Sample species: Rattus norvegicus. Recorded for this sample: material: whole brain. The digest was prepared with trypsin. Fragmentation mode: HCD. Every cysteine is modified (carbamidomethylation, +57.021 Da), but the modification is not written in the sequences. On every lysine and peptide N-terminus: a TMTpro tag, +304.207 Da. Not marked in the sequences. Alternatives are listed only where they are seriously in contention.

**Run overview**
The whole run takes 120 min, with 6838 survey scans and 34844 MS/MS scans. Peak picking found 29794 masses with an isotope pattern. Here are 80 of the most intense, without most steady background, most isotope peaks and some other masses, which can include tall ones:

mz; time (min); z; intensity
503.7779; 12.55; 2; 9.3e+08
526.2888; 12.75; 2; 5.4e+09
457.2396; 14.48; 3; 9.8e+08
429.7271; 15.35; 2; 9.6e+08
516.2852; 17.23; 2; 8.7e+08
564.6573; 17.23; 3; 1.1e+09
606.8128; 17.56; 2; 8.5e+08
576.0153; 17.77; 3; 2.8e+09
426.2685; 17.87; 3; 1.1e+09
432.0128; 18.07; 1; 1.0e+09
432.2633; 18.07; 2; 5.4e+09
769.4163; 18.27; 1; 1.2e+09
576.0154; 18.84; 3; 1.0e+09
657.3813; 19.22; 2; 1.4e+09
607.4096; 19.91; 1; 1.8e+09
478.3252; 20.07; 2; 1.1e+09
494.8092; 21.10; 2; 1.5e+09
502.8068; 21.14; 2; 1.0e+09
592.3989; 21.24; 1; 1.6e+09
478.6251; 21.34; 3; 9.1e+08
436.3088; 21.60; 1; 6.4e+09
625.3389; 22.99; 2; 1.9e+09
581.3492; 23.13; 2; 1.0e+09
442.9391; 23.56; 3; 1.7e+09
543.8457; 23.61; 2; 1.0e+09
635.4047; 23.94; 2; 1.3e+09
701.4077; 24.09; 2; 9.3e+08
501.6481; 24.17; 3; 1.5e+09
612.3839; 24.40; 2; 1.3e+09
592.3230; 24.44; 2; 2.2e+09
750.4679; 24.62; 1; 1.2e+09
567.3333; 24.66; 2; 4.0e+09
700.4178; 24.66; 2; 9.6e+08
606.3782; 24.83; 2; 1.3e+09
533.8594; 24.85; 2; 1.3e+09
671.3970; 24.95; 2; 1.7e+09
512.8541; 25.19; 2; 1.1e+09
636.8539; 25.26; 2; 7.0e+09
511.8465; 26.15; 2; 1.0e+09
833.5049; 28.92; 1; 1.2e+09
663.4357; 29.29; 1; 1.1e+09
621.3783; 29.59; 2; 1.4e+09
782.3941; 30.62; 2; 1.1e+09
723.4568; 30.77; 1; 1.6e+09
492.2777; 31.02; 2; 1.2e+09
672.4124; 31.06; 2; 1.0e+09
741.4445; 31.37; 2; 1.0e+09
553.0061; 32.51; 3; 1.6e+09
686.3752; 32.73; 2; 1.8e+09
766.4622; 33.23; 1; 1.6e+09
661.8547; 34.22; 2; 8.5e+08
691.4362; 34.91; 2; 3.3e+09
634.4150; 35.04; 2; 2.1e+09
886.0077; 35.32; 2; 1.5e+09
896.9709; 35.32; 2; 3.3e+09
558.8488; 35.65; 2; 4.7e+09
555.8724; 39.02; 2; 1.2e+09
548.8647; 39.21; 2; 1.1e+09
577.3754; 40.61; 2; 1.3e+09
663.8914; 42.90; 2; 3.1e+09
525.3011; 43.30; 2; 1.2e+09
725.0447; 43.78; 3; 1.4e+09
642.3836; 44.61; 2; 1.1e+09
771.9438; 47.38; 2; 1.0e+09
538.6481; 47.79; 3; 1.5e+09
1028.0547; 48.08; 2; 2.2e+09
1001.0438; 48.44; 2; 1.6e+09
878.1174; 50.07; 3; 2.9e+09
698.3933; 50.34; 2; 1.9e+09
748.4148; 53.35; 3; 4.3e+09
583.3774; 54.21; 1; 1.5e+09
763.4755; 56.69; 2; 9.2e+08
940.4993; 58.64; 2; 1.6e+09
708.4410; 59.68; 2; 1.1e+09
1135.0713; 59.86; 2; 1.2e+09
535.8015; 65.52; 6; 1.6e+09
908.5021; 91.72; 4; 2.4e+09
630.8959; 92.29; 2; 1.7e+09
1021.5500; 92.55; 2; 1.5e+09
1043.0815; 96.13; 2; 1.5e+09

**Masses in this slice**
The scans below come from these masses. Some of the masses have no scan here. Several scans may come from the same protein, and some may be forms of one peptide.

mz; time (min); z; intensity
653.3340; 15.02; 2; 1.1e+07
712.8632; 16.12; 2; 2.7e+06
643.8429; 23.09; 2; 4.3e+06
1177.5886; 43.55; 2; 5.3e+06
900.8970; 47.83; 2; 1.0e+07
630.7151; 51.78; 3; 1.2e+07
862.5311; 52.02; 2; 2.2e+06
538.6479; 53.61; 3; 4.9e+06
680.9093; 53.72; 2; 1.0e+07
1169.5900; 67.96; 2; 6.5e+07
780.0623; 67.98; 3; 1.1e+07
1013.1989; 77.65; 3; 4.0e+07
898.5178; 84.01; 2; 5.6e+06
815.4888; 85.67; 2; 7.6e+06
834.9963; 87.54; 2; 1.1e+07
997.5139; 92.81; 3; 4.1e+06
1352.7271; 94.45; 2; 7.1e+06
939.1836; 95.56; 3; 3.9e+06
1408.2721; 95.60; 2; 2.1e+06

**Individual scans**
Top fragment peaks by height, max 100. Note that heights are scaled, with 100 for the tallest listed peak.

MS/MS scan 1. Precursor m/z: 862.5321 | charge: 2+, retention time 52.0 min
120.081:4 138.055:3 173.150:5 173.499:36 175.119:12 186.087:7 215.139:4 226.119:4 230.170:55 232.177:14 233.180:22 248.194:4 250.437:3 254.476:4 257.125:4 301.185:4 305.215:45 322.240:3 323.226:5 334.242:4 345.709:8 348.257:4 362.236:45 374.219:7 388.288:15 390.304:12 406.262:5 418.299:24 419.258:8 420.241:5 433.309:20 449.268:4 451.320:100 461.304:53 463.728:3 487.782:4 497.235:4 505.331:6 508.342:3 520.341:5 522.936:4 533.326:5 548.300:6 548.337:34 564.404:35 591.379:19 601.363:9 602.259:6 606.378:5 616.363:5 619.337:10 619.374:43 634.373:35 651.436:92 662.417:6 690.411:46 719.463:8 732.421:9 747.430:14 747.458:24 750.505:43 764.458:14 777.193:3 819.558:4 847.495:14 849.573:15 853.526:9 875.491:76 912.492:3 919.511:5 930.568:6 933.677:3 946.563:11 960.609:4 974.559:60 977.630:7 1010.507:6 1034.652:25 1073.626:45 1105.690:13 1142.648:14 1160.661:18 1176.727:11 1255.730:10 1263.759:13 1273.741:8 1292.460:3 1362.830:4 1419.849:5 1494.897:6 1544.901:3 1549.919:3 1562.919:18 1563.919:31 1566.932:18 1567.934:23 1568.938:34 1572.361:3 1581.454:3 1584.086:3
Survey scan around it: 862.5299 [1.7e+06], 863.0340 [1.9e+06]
Peak annotations: internal-GQ (186.087), internal-AGQ (257.125), intact tag (305.215), a1 (334.242), b1 (362.236), a2 (433.309), y1 (451.320), b2 (461.304), a3 (520.341), b3 (548.337), y2 (564.404), a4 (591.379), b4-H2O (601.363), b4 (619.374), y3 (651.436), a5 (662.417), b5 (690.411), b6 (747.430), y4 (750.505), a7 (847.495), y5 (849.573), prec-H2O(2+) (853.526), b7 (875.491), a8 (946.563), y6-NH3 (960.609), b8 (974.559), y6 (977.630), y7 (1034.652), b9 (1073.626), y8 (1105.690), b10-H2O (1142.648), b10 (1160.661), y9 (1176.727), b11-H2O (1255.730), y10 (1263.759), b11 (1273.741), y11 (1362.830)
Likeliest peptide: GVSAAGQVVSLK
Conf.: 99%
Next best: -

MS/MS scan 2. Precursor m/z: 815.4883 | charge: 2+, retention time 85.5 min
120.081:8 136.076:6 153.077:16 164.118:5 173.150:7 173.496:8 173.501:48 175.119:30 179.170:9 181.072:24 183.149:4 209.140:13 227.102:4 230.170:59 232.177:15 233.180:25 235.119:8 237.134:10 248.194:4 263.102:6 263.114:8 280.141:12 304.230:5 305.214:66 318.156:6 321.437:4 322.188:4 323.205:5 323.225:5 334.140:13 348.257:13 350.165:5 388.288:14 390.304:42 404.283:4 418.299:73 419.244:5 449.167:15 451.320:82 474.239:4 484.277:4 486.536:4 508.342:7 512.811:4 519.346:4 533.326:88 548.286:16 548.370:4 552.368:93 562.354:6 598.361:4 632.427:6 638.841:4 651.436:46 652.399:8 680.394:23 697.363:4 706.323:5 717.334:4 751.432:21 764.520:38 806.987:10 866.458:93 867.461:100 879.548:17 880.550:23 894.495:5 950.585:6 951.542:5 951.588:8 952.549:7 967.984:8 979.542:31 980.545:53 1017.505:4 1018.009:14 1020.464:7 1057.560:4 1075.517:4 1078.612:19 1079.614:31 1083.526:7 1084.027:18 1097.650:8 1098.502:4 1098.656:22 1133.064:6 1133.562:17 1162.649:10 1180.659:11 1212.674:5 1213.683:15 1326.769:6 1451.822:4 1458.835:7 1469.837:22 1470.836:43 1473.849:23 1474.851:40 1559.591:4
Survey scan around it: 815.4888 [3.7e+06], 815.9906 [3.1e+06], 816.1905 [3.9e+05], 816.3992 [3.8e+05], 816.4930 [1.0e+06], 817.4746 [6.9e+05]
Peak annotations: F immonium (120.081), intact tag (305.214), internal-DFA (334.140), a1 (390.304), b1 (418.299), internal-DFAD (449.167), y1 (451.320), b2 (533.326), y2 (552.368), y3 (651.436), a3 (652.399), b3 (680.394), b4 (751.432), y4 (764.520), b5 (866.458), b5 13C (867.461), y5 (879.548), y6 (950.585), a6 (951.542), y6 13C (951.588), b6 (979.542), b7 (1078.612), y7 (1097.650), y8 (1212.674)
Likeliest peptide: IDFADIVTK
Conf.: 99%
Next best: -

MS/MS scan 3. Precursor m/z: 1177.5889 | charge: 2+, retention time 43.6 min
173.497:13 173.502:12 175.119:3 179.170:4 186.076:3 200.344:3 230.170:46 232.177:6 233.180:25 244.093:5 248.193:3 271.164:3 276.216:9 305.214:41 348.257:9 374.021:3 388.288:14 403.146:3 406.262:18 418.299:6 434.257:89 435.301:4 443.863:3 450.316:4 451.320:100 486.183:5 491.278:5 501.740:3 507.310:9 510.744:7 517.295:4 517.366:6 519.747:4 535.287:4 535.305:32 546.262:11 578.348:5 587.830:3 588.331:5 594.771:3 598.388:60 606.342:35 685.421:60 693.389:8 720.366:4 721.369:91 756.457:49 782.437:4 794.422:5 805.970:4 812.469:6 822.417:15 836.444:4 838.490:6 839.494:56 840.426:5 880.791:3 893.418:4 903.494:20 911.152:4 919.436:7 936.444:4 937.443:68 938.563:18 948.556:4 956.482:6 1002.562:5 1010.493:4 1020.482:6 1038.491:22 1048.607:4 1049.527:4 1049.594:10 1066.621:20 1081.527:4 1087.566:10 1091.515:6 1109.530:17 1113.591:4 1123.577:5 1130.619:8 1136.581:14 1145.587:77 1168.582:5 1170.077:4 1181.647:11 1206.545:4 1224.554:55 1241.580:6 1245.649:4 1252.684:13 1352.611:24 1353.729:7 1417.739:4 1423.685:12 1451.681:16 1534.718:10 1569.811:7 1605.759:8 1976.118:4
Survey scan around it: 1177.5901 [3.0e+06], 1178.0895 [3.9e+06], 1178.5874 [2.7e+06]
Peak annotations: internal-DQ (244.093), intact tag (305.214), internal-ADTD (403.146), a1 (406.262), b1 (434.257), y1 (451.320), a2 (507.310), b2-H2O (517.295), b2 (535.305), a3 (578.348), b3-H2O (588.331), y2 (598.388), b3 (606.342), y3 (685.421), b4 (721.369), y4 (756.457), a5 (794.422), b5 (822.417), y5-CH4SO (839.494), y5 (903.494), b6-H2O (919.436), b6 (937.443), y6-CH4SO (938.563), y6 (1002.562), a7 (1010.493), b7-H2O (1020.482), b7 (1038.491), y7-CH4SO (1066.621), a8 (1081.527), b8-H2O (1091.515), b8 (1109.530), y7-NH3 (1113.591), y7 (1130.619), prec-CH4SO(2+) (1145.587), prec-H2O(2+) (1168.582), y8-CH4SO (1181.647), b9-H2O (1206.545), b9 (1224.554), y8 (1245.649), y9-CH4SO (1252.684), b10 (1352.611), y10-CH4SO (1353.729), y10 (1417.739), a11 (1423.685), b11 (1451.681), b12-CH4SO (1534.718), y12-CH4SO (1569.811), b13-CH4SO (1605.759)
Likeliest peptide: ETADTDTADQVM(+15.99)ASFK
Conf.: 99%
Next best: -

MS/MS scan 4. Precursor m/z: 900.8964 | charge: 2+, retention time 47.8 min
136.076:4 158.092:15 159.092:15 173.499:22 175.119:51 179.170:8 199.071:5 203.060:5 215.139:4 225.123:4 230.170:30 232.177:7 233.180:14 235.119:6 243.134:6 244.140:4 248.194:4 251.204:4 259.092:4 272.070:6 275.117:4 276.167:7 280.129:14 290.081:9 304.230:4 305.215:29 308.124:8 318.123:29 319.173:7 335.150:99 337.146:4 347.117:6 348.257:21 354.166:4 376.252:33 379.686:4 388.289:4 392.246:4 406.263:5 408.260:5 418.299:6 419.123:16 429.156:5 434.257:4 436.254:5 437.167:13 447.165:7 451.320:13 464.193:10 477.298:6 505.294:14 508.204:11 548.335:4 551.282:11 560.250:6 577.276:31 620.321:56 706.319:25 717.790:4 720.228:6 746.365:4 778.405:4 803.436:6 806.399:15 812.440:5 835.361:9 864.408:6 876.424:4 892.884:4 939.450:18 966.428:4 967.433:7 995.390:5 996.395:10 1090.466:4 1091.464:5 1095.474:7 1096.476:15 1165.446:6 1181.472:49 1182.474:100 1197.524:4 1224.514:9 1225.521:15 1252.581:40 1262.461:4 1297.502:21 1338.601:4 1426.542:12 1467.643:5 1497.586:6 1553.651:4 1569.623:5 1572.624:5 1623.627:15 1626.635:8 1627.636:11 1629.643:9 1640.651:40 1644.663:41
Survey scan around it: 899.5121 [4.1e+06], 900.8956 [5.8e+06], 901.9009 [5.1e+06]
Peak annotations: y1-NH3 (158.092), W immonium (159.092), y1 (175.119), intact tag (305.215), y2-NH3 (318.123), y2 (335.150), a1 (348.257), b1 (376.252), internal-CEE (419.123), y3-NH3 (447.165), y3 (464.193), a2 (477.298), b2 (505.294), y4-NH3 (560.250), y4 (577.276), b3 (620.321), y5 (706.319), a4 (778.405), b4 (806.399), y6 (835.361), b5 (966.428), y7 (995.390), b6 (1095.474), y8 (1181.472), b7 (1224.514)
Likeliest peptide: AEDWCEELECR
Conf.: 99%
Next best: -

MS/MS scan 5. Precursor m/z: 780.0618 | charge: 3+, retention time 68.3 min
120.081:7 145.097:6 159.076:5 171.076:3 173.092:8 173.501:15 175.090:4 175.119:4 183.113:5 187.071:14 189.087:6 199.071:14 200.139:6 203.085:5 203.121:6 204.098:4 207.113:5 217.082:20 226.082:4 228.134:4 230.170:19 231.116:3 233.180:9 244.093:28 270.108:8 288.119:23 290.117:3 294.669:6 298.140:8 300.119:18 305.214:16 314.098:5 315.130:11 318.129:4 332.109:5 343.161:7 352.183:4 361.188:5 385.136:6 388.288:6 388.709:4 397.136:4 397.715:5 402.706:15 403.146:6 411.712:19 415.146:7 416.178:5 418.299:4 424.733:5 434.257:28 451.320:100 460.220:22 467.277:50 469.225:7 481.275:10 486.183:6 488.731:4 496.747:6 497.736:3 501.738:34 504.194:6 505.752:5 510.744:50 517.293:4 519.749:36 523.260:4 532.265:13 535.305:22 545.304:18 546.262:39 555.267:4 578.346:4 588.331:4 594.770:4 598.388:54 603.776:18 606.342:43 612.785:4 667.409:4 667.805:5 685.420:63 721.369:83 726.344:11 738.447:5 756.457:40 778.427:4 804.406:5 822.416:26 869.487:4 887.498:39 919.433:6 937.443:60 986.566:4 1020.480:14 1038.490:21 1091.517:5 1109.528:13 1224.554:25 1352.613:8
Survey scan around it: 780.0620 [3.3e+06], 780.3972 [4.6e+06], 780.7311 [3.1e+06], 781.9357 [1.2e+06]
Compared with scan 3, the neutral mass is about 16.00 Da lighter. Shared peaks include that scan's b7, b8, b9, b10, y1, y2, y3 and y4. Moved by the same mass: that scan's y5 to 887.498, y6 to 986.566.
Peak annotations: F immonium (120.081), internal-TA-CO (145.097), internal-AS (159.076), internal-TA (173.092), internal-MA-CO (175.090), internal-AD (187.071), internal-DT-CO (189.087), internal-DT-H2O (199.071), internal-QV-CO (200.139), internal-MA (203.085), internal-VM-CO (203.121), internal-DT (217.082), internal-QV (228.134), internal-VM (231.116), internal-DQ (244.093), internal-TAD-H2O (270.108), internal-TAD (288.119), internal-MAS (290.117), internal-TDT-H2O (300.119), intact tag (305.214), internal-DTD-H2O (314.098), internal-ADQ (315.130), internal-TDT (318.129), internal-DTD (332.109), internal-DQV (343.161), internal-ADTD (403.146), internal-TADQ (416.178), b1 (434.257), y1 (451.320), b2-H2O (517.293), b2 (535.305), a3 (578.346), b3-H2O (588.331), y2 (598.388), b3 (606.342), y3-H2O (667.409), y3 (685.420), b4 (721.369), y4-H2O (738.447), y4 (756.457), b5-H2O (804.406), b5 (822.416), y5-H2O (869.487), y5 (887.498), b6-H2O (919.433), b6 (937.443), y6 (986.566), b7-H2O (1020.480), b7 (1038.490), b8-H2O (1091.517), b8 (1109.528), b9 (1224.554), b10 (1352.613)
Likeliest peptide: ETADTDTADQVMASFK
Conf.: 99%
Next best: -

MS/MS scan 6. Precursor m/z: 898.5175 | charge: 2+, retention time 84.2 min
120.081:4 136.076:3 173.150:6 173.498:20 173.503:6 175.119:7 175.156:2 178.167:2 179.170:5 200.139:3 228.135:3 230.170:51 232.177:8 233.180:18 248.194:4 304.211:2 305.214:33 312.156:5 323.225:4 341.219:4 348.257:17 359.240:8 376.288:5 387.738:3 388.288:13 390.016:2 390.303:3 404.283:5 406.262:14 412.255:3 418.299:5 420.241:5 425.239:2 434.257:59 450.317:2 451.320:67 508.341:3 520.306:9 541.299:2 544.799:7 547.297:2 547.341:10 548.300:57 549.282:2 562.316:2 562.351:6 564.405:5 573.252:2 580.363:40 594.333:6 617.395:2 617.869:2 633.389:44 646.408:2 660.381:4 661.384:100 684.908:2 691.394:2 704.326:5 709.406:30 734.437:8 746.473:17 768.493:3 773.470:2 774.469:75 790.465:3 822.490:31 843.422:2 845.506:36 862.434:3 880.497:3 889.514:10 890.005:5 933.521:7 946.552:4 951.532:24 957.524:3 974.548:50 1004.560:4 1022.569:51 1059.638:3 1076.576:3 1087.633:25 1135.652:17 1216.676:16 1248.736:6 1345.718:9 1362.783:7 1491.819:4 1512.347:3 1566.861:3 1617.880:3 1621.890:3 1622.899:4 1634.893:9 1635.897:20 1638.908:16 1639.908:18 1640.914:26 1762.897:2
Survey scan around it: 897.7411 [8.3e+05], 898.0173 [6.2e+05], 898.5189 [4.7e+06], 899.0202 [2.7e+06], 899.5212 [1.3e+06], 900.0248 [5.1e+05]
Peak annotations: internal-NL-CO (200.139), internal-NL (228.135), intact tag (305.214), internal-NLI (341.219), a1 (406.262), internal-NLIA (412.255), b1 (434.257), y1 (451.320), a2 (520.306), b2 (548.300), y2-H2O (562.351), y2 (580.363), a3 (633.389), b3 (661.384), y3-H2O (691.394), y3 (709.406), a4 (746.473), b4 (774.469), y4 (822.490), b5 (845.506), prec-H2O(2+) (889.514), prec-NH3(2+) (890.005), y5-H2O (933.521), a6 (946.552), y5 (951.532), b6-NH3 (957.524), b6 (974.548), y6-H2O (1004.560), y6 (1022.569), a7 (1059.638), b7 (1087.633), y7 (1135.652), b8 (1216.676), y8 (1248.736), b9 (1345.718), y9 (1362.783)
Likeliest peptide: ENLIAELEEK
Conf.: 99%
Next best: -

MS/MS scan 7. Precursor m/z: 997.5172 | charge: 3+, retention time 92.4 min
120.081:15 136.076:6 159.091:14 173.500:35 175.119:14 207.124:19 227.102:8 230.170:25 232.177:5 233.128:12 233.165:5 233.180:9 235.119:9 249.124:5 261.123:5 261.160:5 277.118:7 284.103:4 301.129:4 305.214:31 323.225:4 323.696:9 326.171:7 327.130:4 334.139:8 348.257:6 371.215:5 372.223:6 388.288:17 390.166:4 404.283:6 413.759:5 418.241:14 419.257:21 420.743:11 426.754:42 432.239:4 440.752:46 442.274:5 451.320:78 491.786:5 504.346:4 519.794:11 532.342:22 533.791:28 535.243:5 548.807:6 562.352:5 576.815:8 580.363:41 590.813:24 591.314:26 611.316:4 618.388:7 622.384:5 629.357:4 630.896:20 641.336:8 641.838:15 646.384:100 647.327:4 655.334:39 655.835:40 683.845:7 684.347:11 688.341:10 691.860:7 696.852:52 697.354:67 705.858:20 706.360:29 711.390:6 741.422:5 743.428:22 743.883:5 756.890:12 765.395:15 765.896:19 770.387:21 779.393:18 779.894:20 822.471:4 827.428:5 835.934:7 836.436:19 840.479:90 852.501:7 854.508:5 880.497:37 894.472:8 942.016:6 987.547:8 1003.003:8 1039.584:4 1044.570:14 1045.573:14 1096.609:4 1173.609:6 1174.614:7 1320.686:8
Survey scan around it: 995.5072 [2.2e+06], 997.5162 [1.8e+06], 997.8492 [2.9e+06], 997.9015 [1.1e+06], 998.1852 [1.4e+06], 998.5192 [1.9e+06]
Peak annotations: F immonium (120.081), Y immonium (136.076), W immonium (159.091), internal-PH-CO (207.124), internal-PY-CO (233.128), internal-FL-CO (233.165), internal-PH (235.119), internal-TF (249.124), internal-PY (261.123), internal-FL (261.160), internal-FE (277.118), internal-WN (301.129), intact tag (305.214), internal-FEG (334.139), internal-PYE (390.166), b1 (419.257), y4(2+) (420.743), b5-NH3(2+) (432.239), b5(2+) (440.752), y1 (451.320), a2 (504.346), b2 (532.342), b6(2+) (533.791), internal-NPHW (535.243), y2-H2O (562.352), y2 (580.363), b7(2+) (590.813), b7(2+) 13C (591.314), a3 (618.388), b3-NH3 (629.357), b3 (646.384), b8(2+) (655.334), b8(2+) 13C (655.835), b9-H2O(2+) (696.852), b9-H2O(2+) 13C (697.354), b9(2+) (705.858), b9(2+) 13C (706.360), b10-H2O(2+) (770.387), b10(2+) (779.393), b10(2+) 13C (779.894), y4-H2O (822.471), b11-NH3(2+) (827.428), b11(2+) (835.934), y4 (840.479), a5 (852.501), b5 (880.497), y5 (987.547), y6 (1044.570), y6 13C (1045.573), y7 (1173.609), y7 13C (1174.614), y8 (1320.686)
Likeliest peptide: NLNPHWNETFLFEGFPYEK
Conf.: 99%
Next best: -

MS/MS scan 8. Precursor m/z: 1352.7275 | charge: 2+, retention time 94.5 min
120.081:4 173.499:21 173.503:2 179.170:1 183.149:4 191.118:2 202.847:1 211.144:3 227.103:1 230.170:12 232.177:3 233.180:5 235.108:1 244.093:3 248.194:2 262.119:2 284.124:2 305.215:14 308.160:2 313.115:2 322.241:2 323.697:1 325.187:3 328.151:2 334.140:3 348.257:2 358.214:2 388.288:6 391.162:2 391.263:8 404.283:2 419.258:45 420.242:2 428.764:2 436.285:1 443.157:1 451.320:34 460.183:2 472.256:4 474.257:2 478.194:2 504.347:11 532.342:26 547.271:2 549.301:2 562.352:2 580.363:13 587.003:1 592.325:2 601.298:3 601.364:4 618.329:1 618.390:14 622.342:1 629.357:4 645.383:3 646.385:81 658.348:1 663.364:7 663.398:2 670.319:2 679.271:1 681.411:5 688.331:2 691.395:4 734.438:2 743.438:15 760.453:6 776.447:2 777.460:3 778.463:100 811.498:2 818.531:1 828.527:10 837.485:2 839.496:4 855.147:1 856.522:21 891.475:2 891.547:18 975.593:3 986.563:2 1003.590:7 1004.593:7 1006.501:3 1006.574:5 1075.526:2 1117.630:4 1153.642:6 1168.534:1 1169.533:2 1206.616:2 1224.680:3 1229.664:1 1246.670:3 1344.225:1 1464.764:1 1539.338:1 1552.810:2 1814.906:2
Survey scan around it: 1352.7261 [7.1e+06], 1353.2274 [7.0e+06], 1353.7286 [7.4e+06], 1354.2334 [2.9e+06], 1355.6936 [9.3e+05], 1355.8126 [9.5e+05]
Peak annotations: F immonium (120.081), internal-PI-CO (183.149), internal-PI (211.144), internal-SF (235.108), internal-NE (244.093), internal-FN (262.119), intact tag (305.215), internal-LNP (325.187), internal-PTE (328.151), internal-AFD (334.140), internal-PIF (358.214), internal-FNE (391.162), a1 (391.263), b1 (419.258), y1 (451.320), internal-NPIF (472.256), internal-FNES (478.194), a2 (504.347), b2 (532.342), y2-H2O (562.352), y2 (580.363), internal-PIFNE (601.298), a3 (618.390), b3-NH3 (629.357), b3 (646.385), y3-H2O (663.398), y3 (681.411), internal-PIFNES (688.331), b4 (743.438), y4-H2O (760.453), y4 (778.463), a5 (828.527), b5-NH3 (839.496), b5 (856.522), y5 (891.547), a6 (975.593), b6-NH3 (986.563), b6 (1003.590), b6 13C (1004.593), y6 (1006.574), b7 (1117.630), y7 (1153.642), y8 (1224.680), b8 (1246.670), prec-NH3(2+) (1344.225)
Likeliest peptide: NLNPIFNESFAFDIPTEK
Conf.: 99%
Next best: -

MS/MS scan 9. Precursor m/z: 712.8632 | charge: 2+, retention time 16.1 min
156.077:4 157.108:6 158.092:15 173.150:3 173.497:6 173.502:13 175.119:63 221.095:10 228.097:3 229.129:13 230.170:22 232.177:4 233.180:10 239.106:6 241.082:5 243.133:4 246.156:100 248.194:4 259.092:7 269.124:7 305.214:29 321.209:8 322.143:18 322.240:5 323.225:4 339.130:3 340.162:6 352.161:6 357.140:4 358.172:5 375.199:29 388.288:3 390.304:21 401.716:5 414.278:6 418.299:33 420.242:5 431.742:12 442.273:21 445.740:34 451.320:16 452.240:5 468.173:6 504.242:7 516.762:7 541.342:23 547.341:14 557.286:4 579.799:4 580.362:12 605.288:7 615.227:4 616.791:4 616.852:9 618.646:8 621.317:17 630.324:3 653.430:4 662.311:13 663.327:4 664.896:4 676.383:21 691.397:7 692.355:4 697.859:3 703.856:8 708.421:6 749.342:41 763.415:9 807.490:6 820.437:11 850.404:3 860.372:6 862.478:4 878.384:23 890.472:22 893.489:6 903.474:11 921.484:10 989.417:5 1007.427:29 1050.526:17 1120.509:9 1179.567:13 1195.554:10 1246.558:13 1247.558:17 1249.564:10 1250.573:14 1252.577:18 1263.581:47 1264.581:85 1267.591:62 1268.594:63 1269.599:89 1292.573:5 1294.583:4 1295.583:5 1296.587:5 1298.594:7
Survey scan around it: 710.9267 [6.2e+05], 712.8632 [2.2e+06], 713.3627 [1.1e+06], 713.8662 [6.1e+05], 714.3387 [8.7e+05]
Peak annotations: y1-H2O (157.108), y1-NH3 (158.092), y1 (175.119), y2-NH3 (229.129), y2 (246.156), intact tag (305.214), y3-NH3 (358.172), y3 (375.199), a1 (390.304), b1 (418.299), y4 (504.242), b2 (547.341), y5 (605.288), y6 (662.311), b3 (676.383), prec-H2O(2+) (703.856), y7 (749.342), b4 (763.415), b5 (820.437), y8-H2O (860.372), y8 (878.384), a6 (893.489), b6-H2O (903.474), b6 (921.484), y9-H2O (989.417), y9 (1007.427), b7 (1050.526), b8 (1179.567)
Likeliest peptide: IEESGTEEAR
Conf.: 99%
Next best: -

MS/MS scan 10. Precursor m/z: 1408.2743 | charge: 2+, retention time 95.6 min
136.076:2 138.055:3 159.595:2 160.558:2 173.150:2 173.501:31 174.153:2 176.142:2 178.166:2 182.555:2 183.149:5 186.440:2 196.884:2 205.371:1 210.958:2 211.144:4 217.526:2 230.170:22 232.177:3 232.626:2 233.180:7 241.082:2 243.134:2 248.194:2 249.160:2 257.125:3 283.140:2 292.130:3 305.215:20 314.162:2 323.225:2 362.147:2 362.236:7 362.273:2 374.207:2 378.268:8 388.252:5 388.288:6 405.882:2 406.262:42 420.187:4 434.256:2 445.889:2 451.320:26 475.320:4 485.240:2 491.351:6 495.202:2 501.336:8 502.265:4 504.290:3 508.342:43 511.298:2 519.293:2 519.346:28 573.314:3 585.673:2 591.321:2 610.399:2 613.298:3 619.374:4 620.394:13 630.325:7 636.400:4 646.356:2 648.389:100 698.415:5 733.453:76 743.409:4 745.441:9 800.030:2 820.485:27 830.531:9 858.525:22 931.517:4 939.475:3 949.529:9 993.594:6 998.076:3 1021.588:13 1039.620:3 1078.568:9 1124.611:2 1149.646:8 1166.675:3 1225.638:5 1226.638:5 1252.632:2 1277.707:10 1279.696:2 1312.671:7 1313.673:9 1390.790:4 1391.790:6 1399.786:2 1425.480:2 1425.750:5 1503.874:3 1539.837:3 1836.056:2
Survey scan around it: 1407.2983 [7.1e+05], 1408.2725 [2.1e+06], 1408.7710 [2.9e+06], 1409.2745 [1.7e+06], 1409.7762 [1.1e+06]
Peak annotations: Y immonium (136.076), internal-PL-CO (183.149), internal-PL (211.144), internal-LE (243.134), internal-QQ (257.125), internal-PQG (283.140), internal-YQ (292.130), intact tag (305.215), internal-PLY (374.207), a1 (378.268), b1 (406.262), internal-YQQ (420.187), y1 (451.320), a2 (491.351), b2-H2O (501.336), internal-PLYQ (502.265), y2 (508.342), b2 (519.346), y3-NH3 (619.374), a3 (620.394), internal-PLYQQ (630.325), y3 (636.400), b3 (648.389), y4 (733.453), internal-PLYQQL (743.409), b4 (745.441), y5 (820.485), a5 (830.531), b5 (858.525), y6-H2O (931.517), y6 (949.529), a6 (993.594), b6 (1021.588), y7 (1078.568), b7 (1149.646), y8 (1225.638), y8 13C (1226.638), b8 (1277.707), y9 (1312.671), y9 13C (1313.673), b9 (1390.790), b9 13C (1391.790), y10 (1425.750), b10 (1503.874)
Likeliest peptide: TLEPLYQQLLSFEESPQGK
Conf.: 99%
Next best: -

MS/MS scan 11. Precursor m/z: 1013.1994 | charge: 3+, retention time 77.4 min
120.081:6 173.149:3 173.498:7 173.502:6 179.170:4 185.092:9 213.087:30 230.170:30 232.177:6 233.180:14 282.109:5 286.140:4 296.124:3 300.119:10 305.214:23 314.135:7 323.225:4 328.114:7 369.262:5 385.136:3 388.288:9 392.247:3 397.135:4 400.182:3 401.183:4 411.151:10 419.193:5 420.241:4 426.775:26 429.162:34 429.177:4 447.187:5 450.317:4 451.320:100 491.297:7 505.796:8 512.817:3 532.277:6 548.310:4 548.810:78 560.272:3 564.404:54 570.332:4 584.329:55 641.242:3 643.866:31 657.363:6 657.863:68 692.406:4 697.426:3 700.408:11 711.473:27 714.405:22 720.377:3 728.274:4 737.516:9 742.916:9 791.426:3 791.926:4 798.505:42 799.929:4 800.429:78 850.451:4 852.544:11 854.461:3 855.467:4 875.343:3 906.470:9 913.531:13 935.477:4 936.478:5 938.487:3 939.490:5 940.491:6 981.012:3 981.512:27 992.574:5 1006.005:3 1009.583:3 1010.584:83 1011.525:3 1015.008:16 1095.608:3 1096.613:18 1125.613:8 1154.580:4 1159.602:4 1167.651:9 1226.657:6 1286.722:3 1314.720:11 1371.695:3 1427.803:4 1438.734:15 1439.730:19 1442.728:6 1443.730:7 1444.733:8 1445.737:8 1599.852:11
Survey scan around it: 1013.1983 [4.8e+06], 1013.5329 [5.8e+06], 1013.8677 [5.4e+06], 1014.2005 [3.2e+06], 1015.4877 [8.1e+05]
Peak annotations: F immonium (120.081), internal-DP-CO (185.092), internal-DP (213.087), internal-PDS-H2O (282.109), internal-LGD (286.140), internal-PDT-H2O (296.124), internal-PDS (300.119), intact tag (305.214), internal-PDT (314.135), internal-DPD (328.114), b1(2+) (369.262), internal-GDPD (385.136), b2(2+) (426.775), internal-DPDT (429.162), internal-PDSF (447.187), y1 (451.320), b3(2+) (491.297), y6(2+) (505.796), b4(2+) (548.810), internal-PDSFL (560.272), y2 (564.404), b5(2+) (584.329), internal-PDTDPD (641.242), b6(2+) (657.863), y3 (711.473), b7(2+) (714.405), b1 (737.516), b8(2+) (742.916), b9-H2O(2+) (791.426), b9-H2O(2+) 13C (791.926), y4 (798.505), b9(2+) (800.429), b2 (852.544), b11(2+) (906.470), y5 (913.531), y6-H2O (992.574), y6 (1010.584), b4 (1096.613), y7 (1125.613), b5 (1167.651), y8 (1226.657), a6 (1286.722), b6 (1314.720), b7 (1427.803), y10 (1438.734), y10 13C (1439.730), b9 (1599.852)
Likeliest peptide: KDEDAFLGDPDTDPDSFLK
Conf.: 99%
Next best: -

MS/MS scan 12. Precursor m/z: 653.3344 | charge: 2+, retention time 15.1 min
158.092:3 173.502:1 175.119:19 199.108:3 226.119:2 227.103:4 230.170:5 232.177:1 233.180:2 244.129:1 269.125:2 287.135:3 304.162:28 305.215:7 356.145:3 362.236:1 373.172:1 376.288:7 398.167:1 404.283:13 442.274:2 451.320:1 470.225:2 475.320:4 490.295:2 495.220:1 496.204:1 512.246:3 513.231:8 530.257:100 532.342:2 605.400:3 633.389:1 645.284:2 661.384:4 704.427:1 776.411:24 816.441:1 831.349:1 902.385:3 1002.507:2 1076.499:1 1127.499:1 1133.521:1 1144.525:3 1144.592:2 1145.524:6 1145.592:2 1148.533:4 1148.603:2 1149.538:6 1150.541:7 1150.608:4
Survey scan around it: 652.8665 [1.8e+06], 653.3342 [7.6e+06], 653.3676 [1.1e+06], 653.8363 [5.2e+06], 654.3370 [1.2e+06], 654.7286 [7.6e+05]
Peak annotations: y1-NH3 (158.092), y1 (175.119), internal-PE-CO (199.108), internal-PE (227.103), y2-NH3 (287.135), y2 (304.162), intact tag (305.215), internal-PEE (356.145), a1 (376.288), b1 (404.283), b2 (475.320), y4-H2O (512.246), y4-NH3 (513.231), y4 (530.257), b3 (532.342), a4 (633.389), y5 (645.284), b4 (661.384), b5 (776.411), y7 (831.349), y8 (902.385), b7 (1002.507)
Likeliest peptide: VAGEDPEER
Conf.: 99%
Next best: -

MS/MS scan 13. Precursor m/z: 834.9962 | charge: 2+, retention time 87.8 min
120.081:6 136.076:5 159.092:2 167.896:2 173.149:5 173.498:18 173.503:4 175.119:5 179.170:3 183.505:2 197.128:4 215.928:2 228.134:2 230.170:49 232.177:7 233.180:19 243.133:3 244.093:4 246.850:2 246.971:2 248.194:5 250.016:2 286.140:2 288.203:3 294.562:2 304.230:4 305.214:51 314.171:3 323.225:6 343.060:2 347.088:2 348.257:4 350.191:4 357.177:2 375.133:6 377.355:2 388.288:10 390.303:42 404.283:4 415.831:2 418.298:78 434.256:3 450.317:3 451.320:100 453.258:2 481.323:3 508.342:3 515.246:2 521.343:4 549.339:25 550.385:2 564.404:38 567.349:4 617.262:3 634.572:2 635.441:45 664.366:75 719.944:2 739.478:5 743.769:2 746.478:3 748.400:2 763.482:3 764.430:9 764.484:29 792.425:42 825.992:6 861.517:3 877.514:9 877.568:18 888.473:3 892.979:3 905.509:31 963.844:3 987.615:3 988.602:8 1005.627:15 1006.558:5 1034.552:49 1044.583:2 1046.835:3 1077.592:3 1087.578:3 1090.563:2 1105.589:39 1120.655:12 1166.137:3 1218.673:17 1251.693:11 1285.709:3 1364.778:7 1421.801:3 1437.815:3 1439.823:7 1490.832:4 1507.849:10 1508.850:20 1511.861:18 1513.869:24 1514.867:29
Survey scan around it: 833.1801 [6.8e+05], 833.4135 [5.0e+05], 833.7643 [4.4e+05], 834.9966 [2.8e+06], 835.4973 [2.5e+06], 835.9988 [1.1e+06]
Peak annotations: internal-LE (243.133), internal-DQ (244.093), intact tag (305.214), internal-LEA (314.171), internal-DQL (357.177), internal-MDQ (375.133), a1 (390.303), b1 (418.298), y1 (451.320), a2 (521.343), b2 (549.339), y2 (564.404), y3 (635.441), b3 (664.366), y4-H2O (746.478), a4 (764.430), y4 (764.484), b4 (792.425), prec-H2O(2+) (825.992), a5 (877.514), y5 (877.568), b5 (905.509), y6-H2O (987.615), y6-NH3 (988.602), y6 (1005.627), a6 (1006.558), b6 (1034.552), a7 (1077.592), b7-H2O (1087.578), b7 (1105.589), y7 (1120.655), b8 (1218.673), y8 (1251.693)
Likeliest peptide: LMDQLEALK
Conf.: 99%
Next best: -

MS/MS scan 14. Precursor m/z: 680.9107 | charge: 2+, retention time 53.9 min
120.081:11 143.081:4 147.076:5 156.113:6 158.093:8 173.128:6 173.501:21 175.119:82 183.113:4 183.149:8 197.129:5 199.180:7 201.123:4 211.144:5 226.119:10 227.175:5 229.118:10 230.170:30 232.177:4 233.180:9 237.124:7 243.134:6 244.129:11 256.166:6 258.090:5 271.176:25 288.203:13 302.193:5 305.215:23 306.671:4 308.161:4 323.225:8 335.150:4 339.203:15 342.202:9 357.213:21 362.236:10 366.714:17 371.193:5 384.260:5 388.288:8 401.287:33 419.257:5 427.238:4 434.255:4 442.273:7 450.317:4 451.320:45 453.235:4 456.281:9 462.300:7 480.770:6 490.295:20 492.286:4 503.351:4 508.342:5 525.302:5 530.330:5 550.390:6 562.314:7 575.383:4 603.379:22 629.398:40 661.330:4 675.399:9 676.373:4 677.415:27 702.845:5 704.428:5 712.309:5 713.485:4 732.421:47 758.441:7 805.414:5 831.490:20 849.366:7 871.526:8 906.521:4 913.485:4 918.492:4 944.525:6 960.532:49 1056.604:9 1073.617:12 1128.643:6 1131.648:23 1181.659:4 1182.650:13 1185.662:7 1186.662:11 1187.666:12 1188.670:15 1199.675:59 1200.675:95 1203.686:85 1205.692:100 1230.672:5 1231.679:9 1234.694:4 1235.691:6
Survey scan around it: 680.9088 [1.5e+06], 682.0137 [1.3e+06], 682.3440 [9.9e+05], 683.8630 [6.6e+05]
Peak annotations: y1-NH3 (158.093), y1 (175.119), y2-NH3 (271.176), y2 (288.203), intact tag (305.215), internal-LEV (342.202), b1 (362.236), internal-QLE (371.193), y3-NH3 (384.260), y3 (401.287), a2 (462.300), b2 (490.295), y4 (530.330), a3 (575.383), b3 (603.379), y5 (629.398), a4 (704.428), b4 (732.421), y6 (758.441), b5 (831.490), y7 (871.526), b6 (960.532), b7 (1073.617)
Likeliest peptide: GQLEVEIIR
Conf.: 99%
Next best: -

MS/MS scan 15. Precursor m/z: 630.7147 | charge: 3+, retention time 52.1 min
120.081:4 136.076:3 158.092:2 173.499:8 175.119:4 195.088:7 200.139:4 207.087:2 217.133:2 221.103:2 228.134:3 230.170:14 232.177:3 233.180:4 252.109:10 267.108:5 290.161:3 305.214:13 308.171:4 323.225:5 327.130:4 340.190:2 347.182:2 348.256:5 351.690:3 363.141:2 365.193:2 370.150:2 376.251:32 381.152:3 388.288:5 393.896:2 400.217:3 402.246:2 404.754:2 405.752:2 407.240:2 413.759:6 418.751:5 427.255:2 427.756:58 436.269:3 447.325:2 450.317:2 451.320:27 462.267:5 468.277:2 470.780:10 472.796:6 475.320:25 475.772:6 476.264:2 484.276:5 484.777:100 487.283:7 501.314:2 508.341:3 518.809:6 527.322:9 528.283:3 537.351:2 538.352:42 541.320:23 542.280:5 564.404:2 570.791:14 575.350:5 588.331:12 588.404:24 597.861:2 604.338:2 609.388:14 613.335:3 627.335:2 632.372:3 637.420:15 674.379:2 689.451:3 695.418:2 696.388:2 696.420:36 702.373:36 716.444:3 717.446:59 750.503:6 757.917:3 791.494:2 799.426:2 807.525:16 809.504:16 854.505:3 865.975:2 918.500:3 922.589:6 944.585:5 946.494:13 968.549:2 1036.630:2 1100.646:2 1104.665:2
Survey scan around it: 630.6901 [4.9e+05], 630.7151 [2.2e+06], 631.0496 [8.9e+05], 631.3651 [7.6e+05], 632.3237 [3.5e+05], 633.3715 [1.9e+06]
Peak annotations: internal-NL-CO (200.139), internal-NL (228.134), internal-HN (252.109), internal-EH (267.108), intact tag (305.214), a1 (348.256), internal-EHN-H2O (363.141), internal-HNL (365.193), b1 (376.251), internal-EHN (381.152), b5-H2O(2+) (418.751), b5(2+) (427.756), a2 (447.325), y1 (451.320), b2 (475.320), b6-H2O(2+) (475.772), b6-NH3(2+) (476.264), b6(2+) (484.777), y2 (538.352), b7(2+) (541.320), b3 (588.404), b8(2+) (597.861), y3 (609.388), b9-H2O(2+) (632.372), a4 (689.451), y4 (696.420), b4 (717.446), y5-H2O (791.494), y5 (809.504), b5 (854.505), y6 (922.589), b6 (968.549), y7 (1036.630)
Likeliest peptide: AVIEHNLLSASK
Conf.: 99%
Next best: -

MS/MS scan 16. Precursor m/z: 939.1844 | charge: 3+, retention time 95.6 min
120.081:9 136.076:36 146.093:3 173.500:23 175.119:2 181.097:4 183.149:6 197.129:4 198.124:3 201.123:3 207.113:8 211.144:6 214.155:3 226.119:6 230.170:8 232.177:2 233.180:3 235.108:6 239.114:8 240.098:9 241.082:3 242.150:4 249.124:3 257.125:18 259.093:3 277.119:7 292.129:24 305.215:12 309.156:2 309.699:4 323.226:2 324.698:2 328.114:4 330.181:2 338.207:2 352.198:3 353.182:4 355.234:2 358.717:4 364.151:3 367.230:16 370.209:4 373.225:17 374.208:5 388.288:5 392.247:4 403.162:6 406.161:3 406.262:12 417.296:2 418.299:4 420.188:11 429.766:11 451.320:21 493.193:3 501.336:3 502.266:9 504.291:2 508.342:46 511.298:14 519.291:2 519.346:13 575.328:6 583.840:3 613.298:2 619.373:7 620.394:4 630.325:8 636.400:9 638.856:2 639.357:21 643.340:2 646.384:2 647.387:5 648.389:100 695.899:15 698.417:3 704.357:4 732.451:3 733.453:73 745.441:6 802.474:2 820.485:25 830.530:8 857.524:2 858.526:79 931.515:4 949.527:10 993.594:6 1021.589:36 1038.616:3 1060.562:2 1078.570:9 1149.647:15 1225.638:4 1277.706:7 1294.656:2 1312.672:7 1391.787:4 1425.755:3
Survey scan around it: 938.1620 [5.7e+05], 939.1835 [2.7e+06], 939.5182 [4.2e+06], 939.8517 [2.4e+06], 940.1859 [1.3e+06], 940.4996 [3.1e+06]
Same neutral mass as scan 10, at another charge and at about the same time. Shared peaks include scan 10's y3, y4, y5, y6, y7, y8, y9 and y10.
Peak annotations: F immonium (120.081), Y immonium (136.076), internal-PL-CO (183.149), internal-PQ-CO (198.124), internal-LS (201.123), internal-SF-CO (207.113), internal-PL (211.144), internal-QL-CO (214.155), internal-PQ (226.119), internal-SF (235.108), internal-EE-H2O (241.082), internal-QL (242.150), internal-FE-CO (249.124), internal-QQ (257.125), internal-EE (259.093), internal-FE (277.119), internal-YQ (292.129), intact tag (305.215), internal-QLL (355.234), y4-NH3(2+) (358.717), internal-SFE (364.151), y4(2+) (367.230), internal-QQL (370.209), internal-PLY (374.208), internal-FEE (406.161), b1 (406.262), internal-YQQ (420.188), y1 (451.320), internal-SFEE (493.193), b2-H2O (501.336), internal-PLYQ (502.266), y2 (508.342), b2 (519.346), y3-NH3 (619.373), a3 (620.394), internal-PLYQQ (630.325), y3 (636.400), b3 (648.389), y4 (733.453), b4 (745.441), y5-H2O (802.474), y5 (820.485), a5 (830.530), b5 (858.526), y6-H2O (931.515), y6 (949.527), a6 (993.594), b6 (1021.589), y7-H2O (1060.562), y7 (1078.570), b7 (1149.647), y8 (1225.638), b8 (1277.706), y9-H2O (1294.656), y9 (1312.672), y10 (1425.755)
Likeliest peptide: TLEPLYQQLLSFEESPQGK
Conf.: 99%
Next best: -

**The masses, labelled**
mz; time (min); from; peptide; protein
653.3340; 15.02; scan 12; VAGEDPEER; Nbas
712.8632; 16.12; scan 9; IEESGTEEAR; Smarcc2
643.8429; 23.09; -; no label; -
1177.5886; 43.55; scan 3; ETADTDTADQVM(+15.99)ASFK; Actn1
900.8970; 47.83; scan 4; AEDWCEELECR; Nbas
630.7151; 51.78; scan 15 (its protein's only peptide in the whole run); AVIEHNLLSASK; Cops4 (rests on one peptide)
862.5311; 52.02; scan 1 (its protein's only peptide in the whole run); GVSAAGQVVSLK; Pus1 (rests on one peptide)
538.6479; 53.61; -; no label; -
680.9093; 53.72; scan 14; GQLEVEIIR; Rims2
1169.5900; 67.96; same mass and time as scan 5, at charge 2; ETADTDTADQVMASFK; Actn1
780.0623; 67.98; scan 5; ETADTDTADQVMASFK; Actn1
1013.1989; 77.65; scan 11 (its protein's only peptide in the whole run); KDEDAFLGDPDTDPDSFLK; Ggt7 (rests on one peptide)
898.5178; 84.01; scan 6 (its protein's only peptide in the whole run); ENLIAELEEK; Suds3 (rests on one peptide)
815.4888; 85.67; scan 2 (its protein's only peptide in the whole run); IDFADIVTK; Myo1e (rests on one peptide)
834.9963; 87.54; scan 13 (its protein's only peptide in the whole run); LMDQLEALK; Vta1 (rests on one peptide)
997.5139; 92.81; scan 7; NLNPHWNETFLFEGFPYEK; Syt7 (or a close relative)
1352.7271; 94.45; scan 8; NLNPIFNESFAFDIPTEK; Syt7 (or a close relative)
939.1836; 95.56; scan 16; TLEPLYQQLLSFEESPQGK; Rims2
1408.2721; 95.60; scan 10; TLEPLYQQLLSFEESPQGK; Rims2

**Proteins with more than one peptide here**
- Scans 4 and 12: 2 peptides of NBAS subunit of NRZ tethering complex (Nbas, F1M0U5). These scans cover residues 832-842 and 1305-1313 of its 2393 residues.
- Scans 7 and 8: 2 peptides of Isoform 2 of Synaptotagmin-7 (Syt7, Q62747-2). These scans cover residues 479-497 and 612-629 of its 687 residues. Each could also come from a close relative.
- Scans 10, 14 and 16: 2 peptides of Regulating synaptic membrane exocytosis protein 2 (Rims2, Q9JIS1). These scans cover residues 1414-1422 and 1462-1480 of its 1555 residues.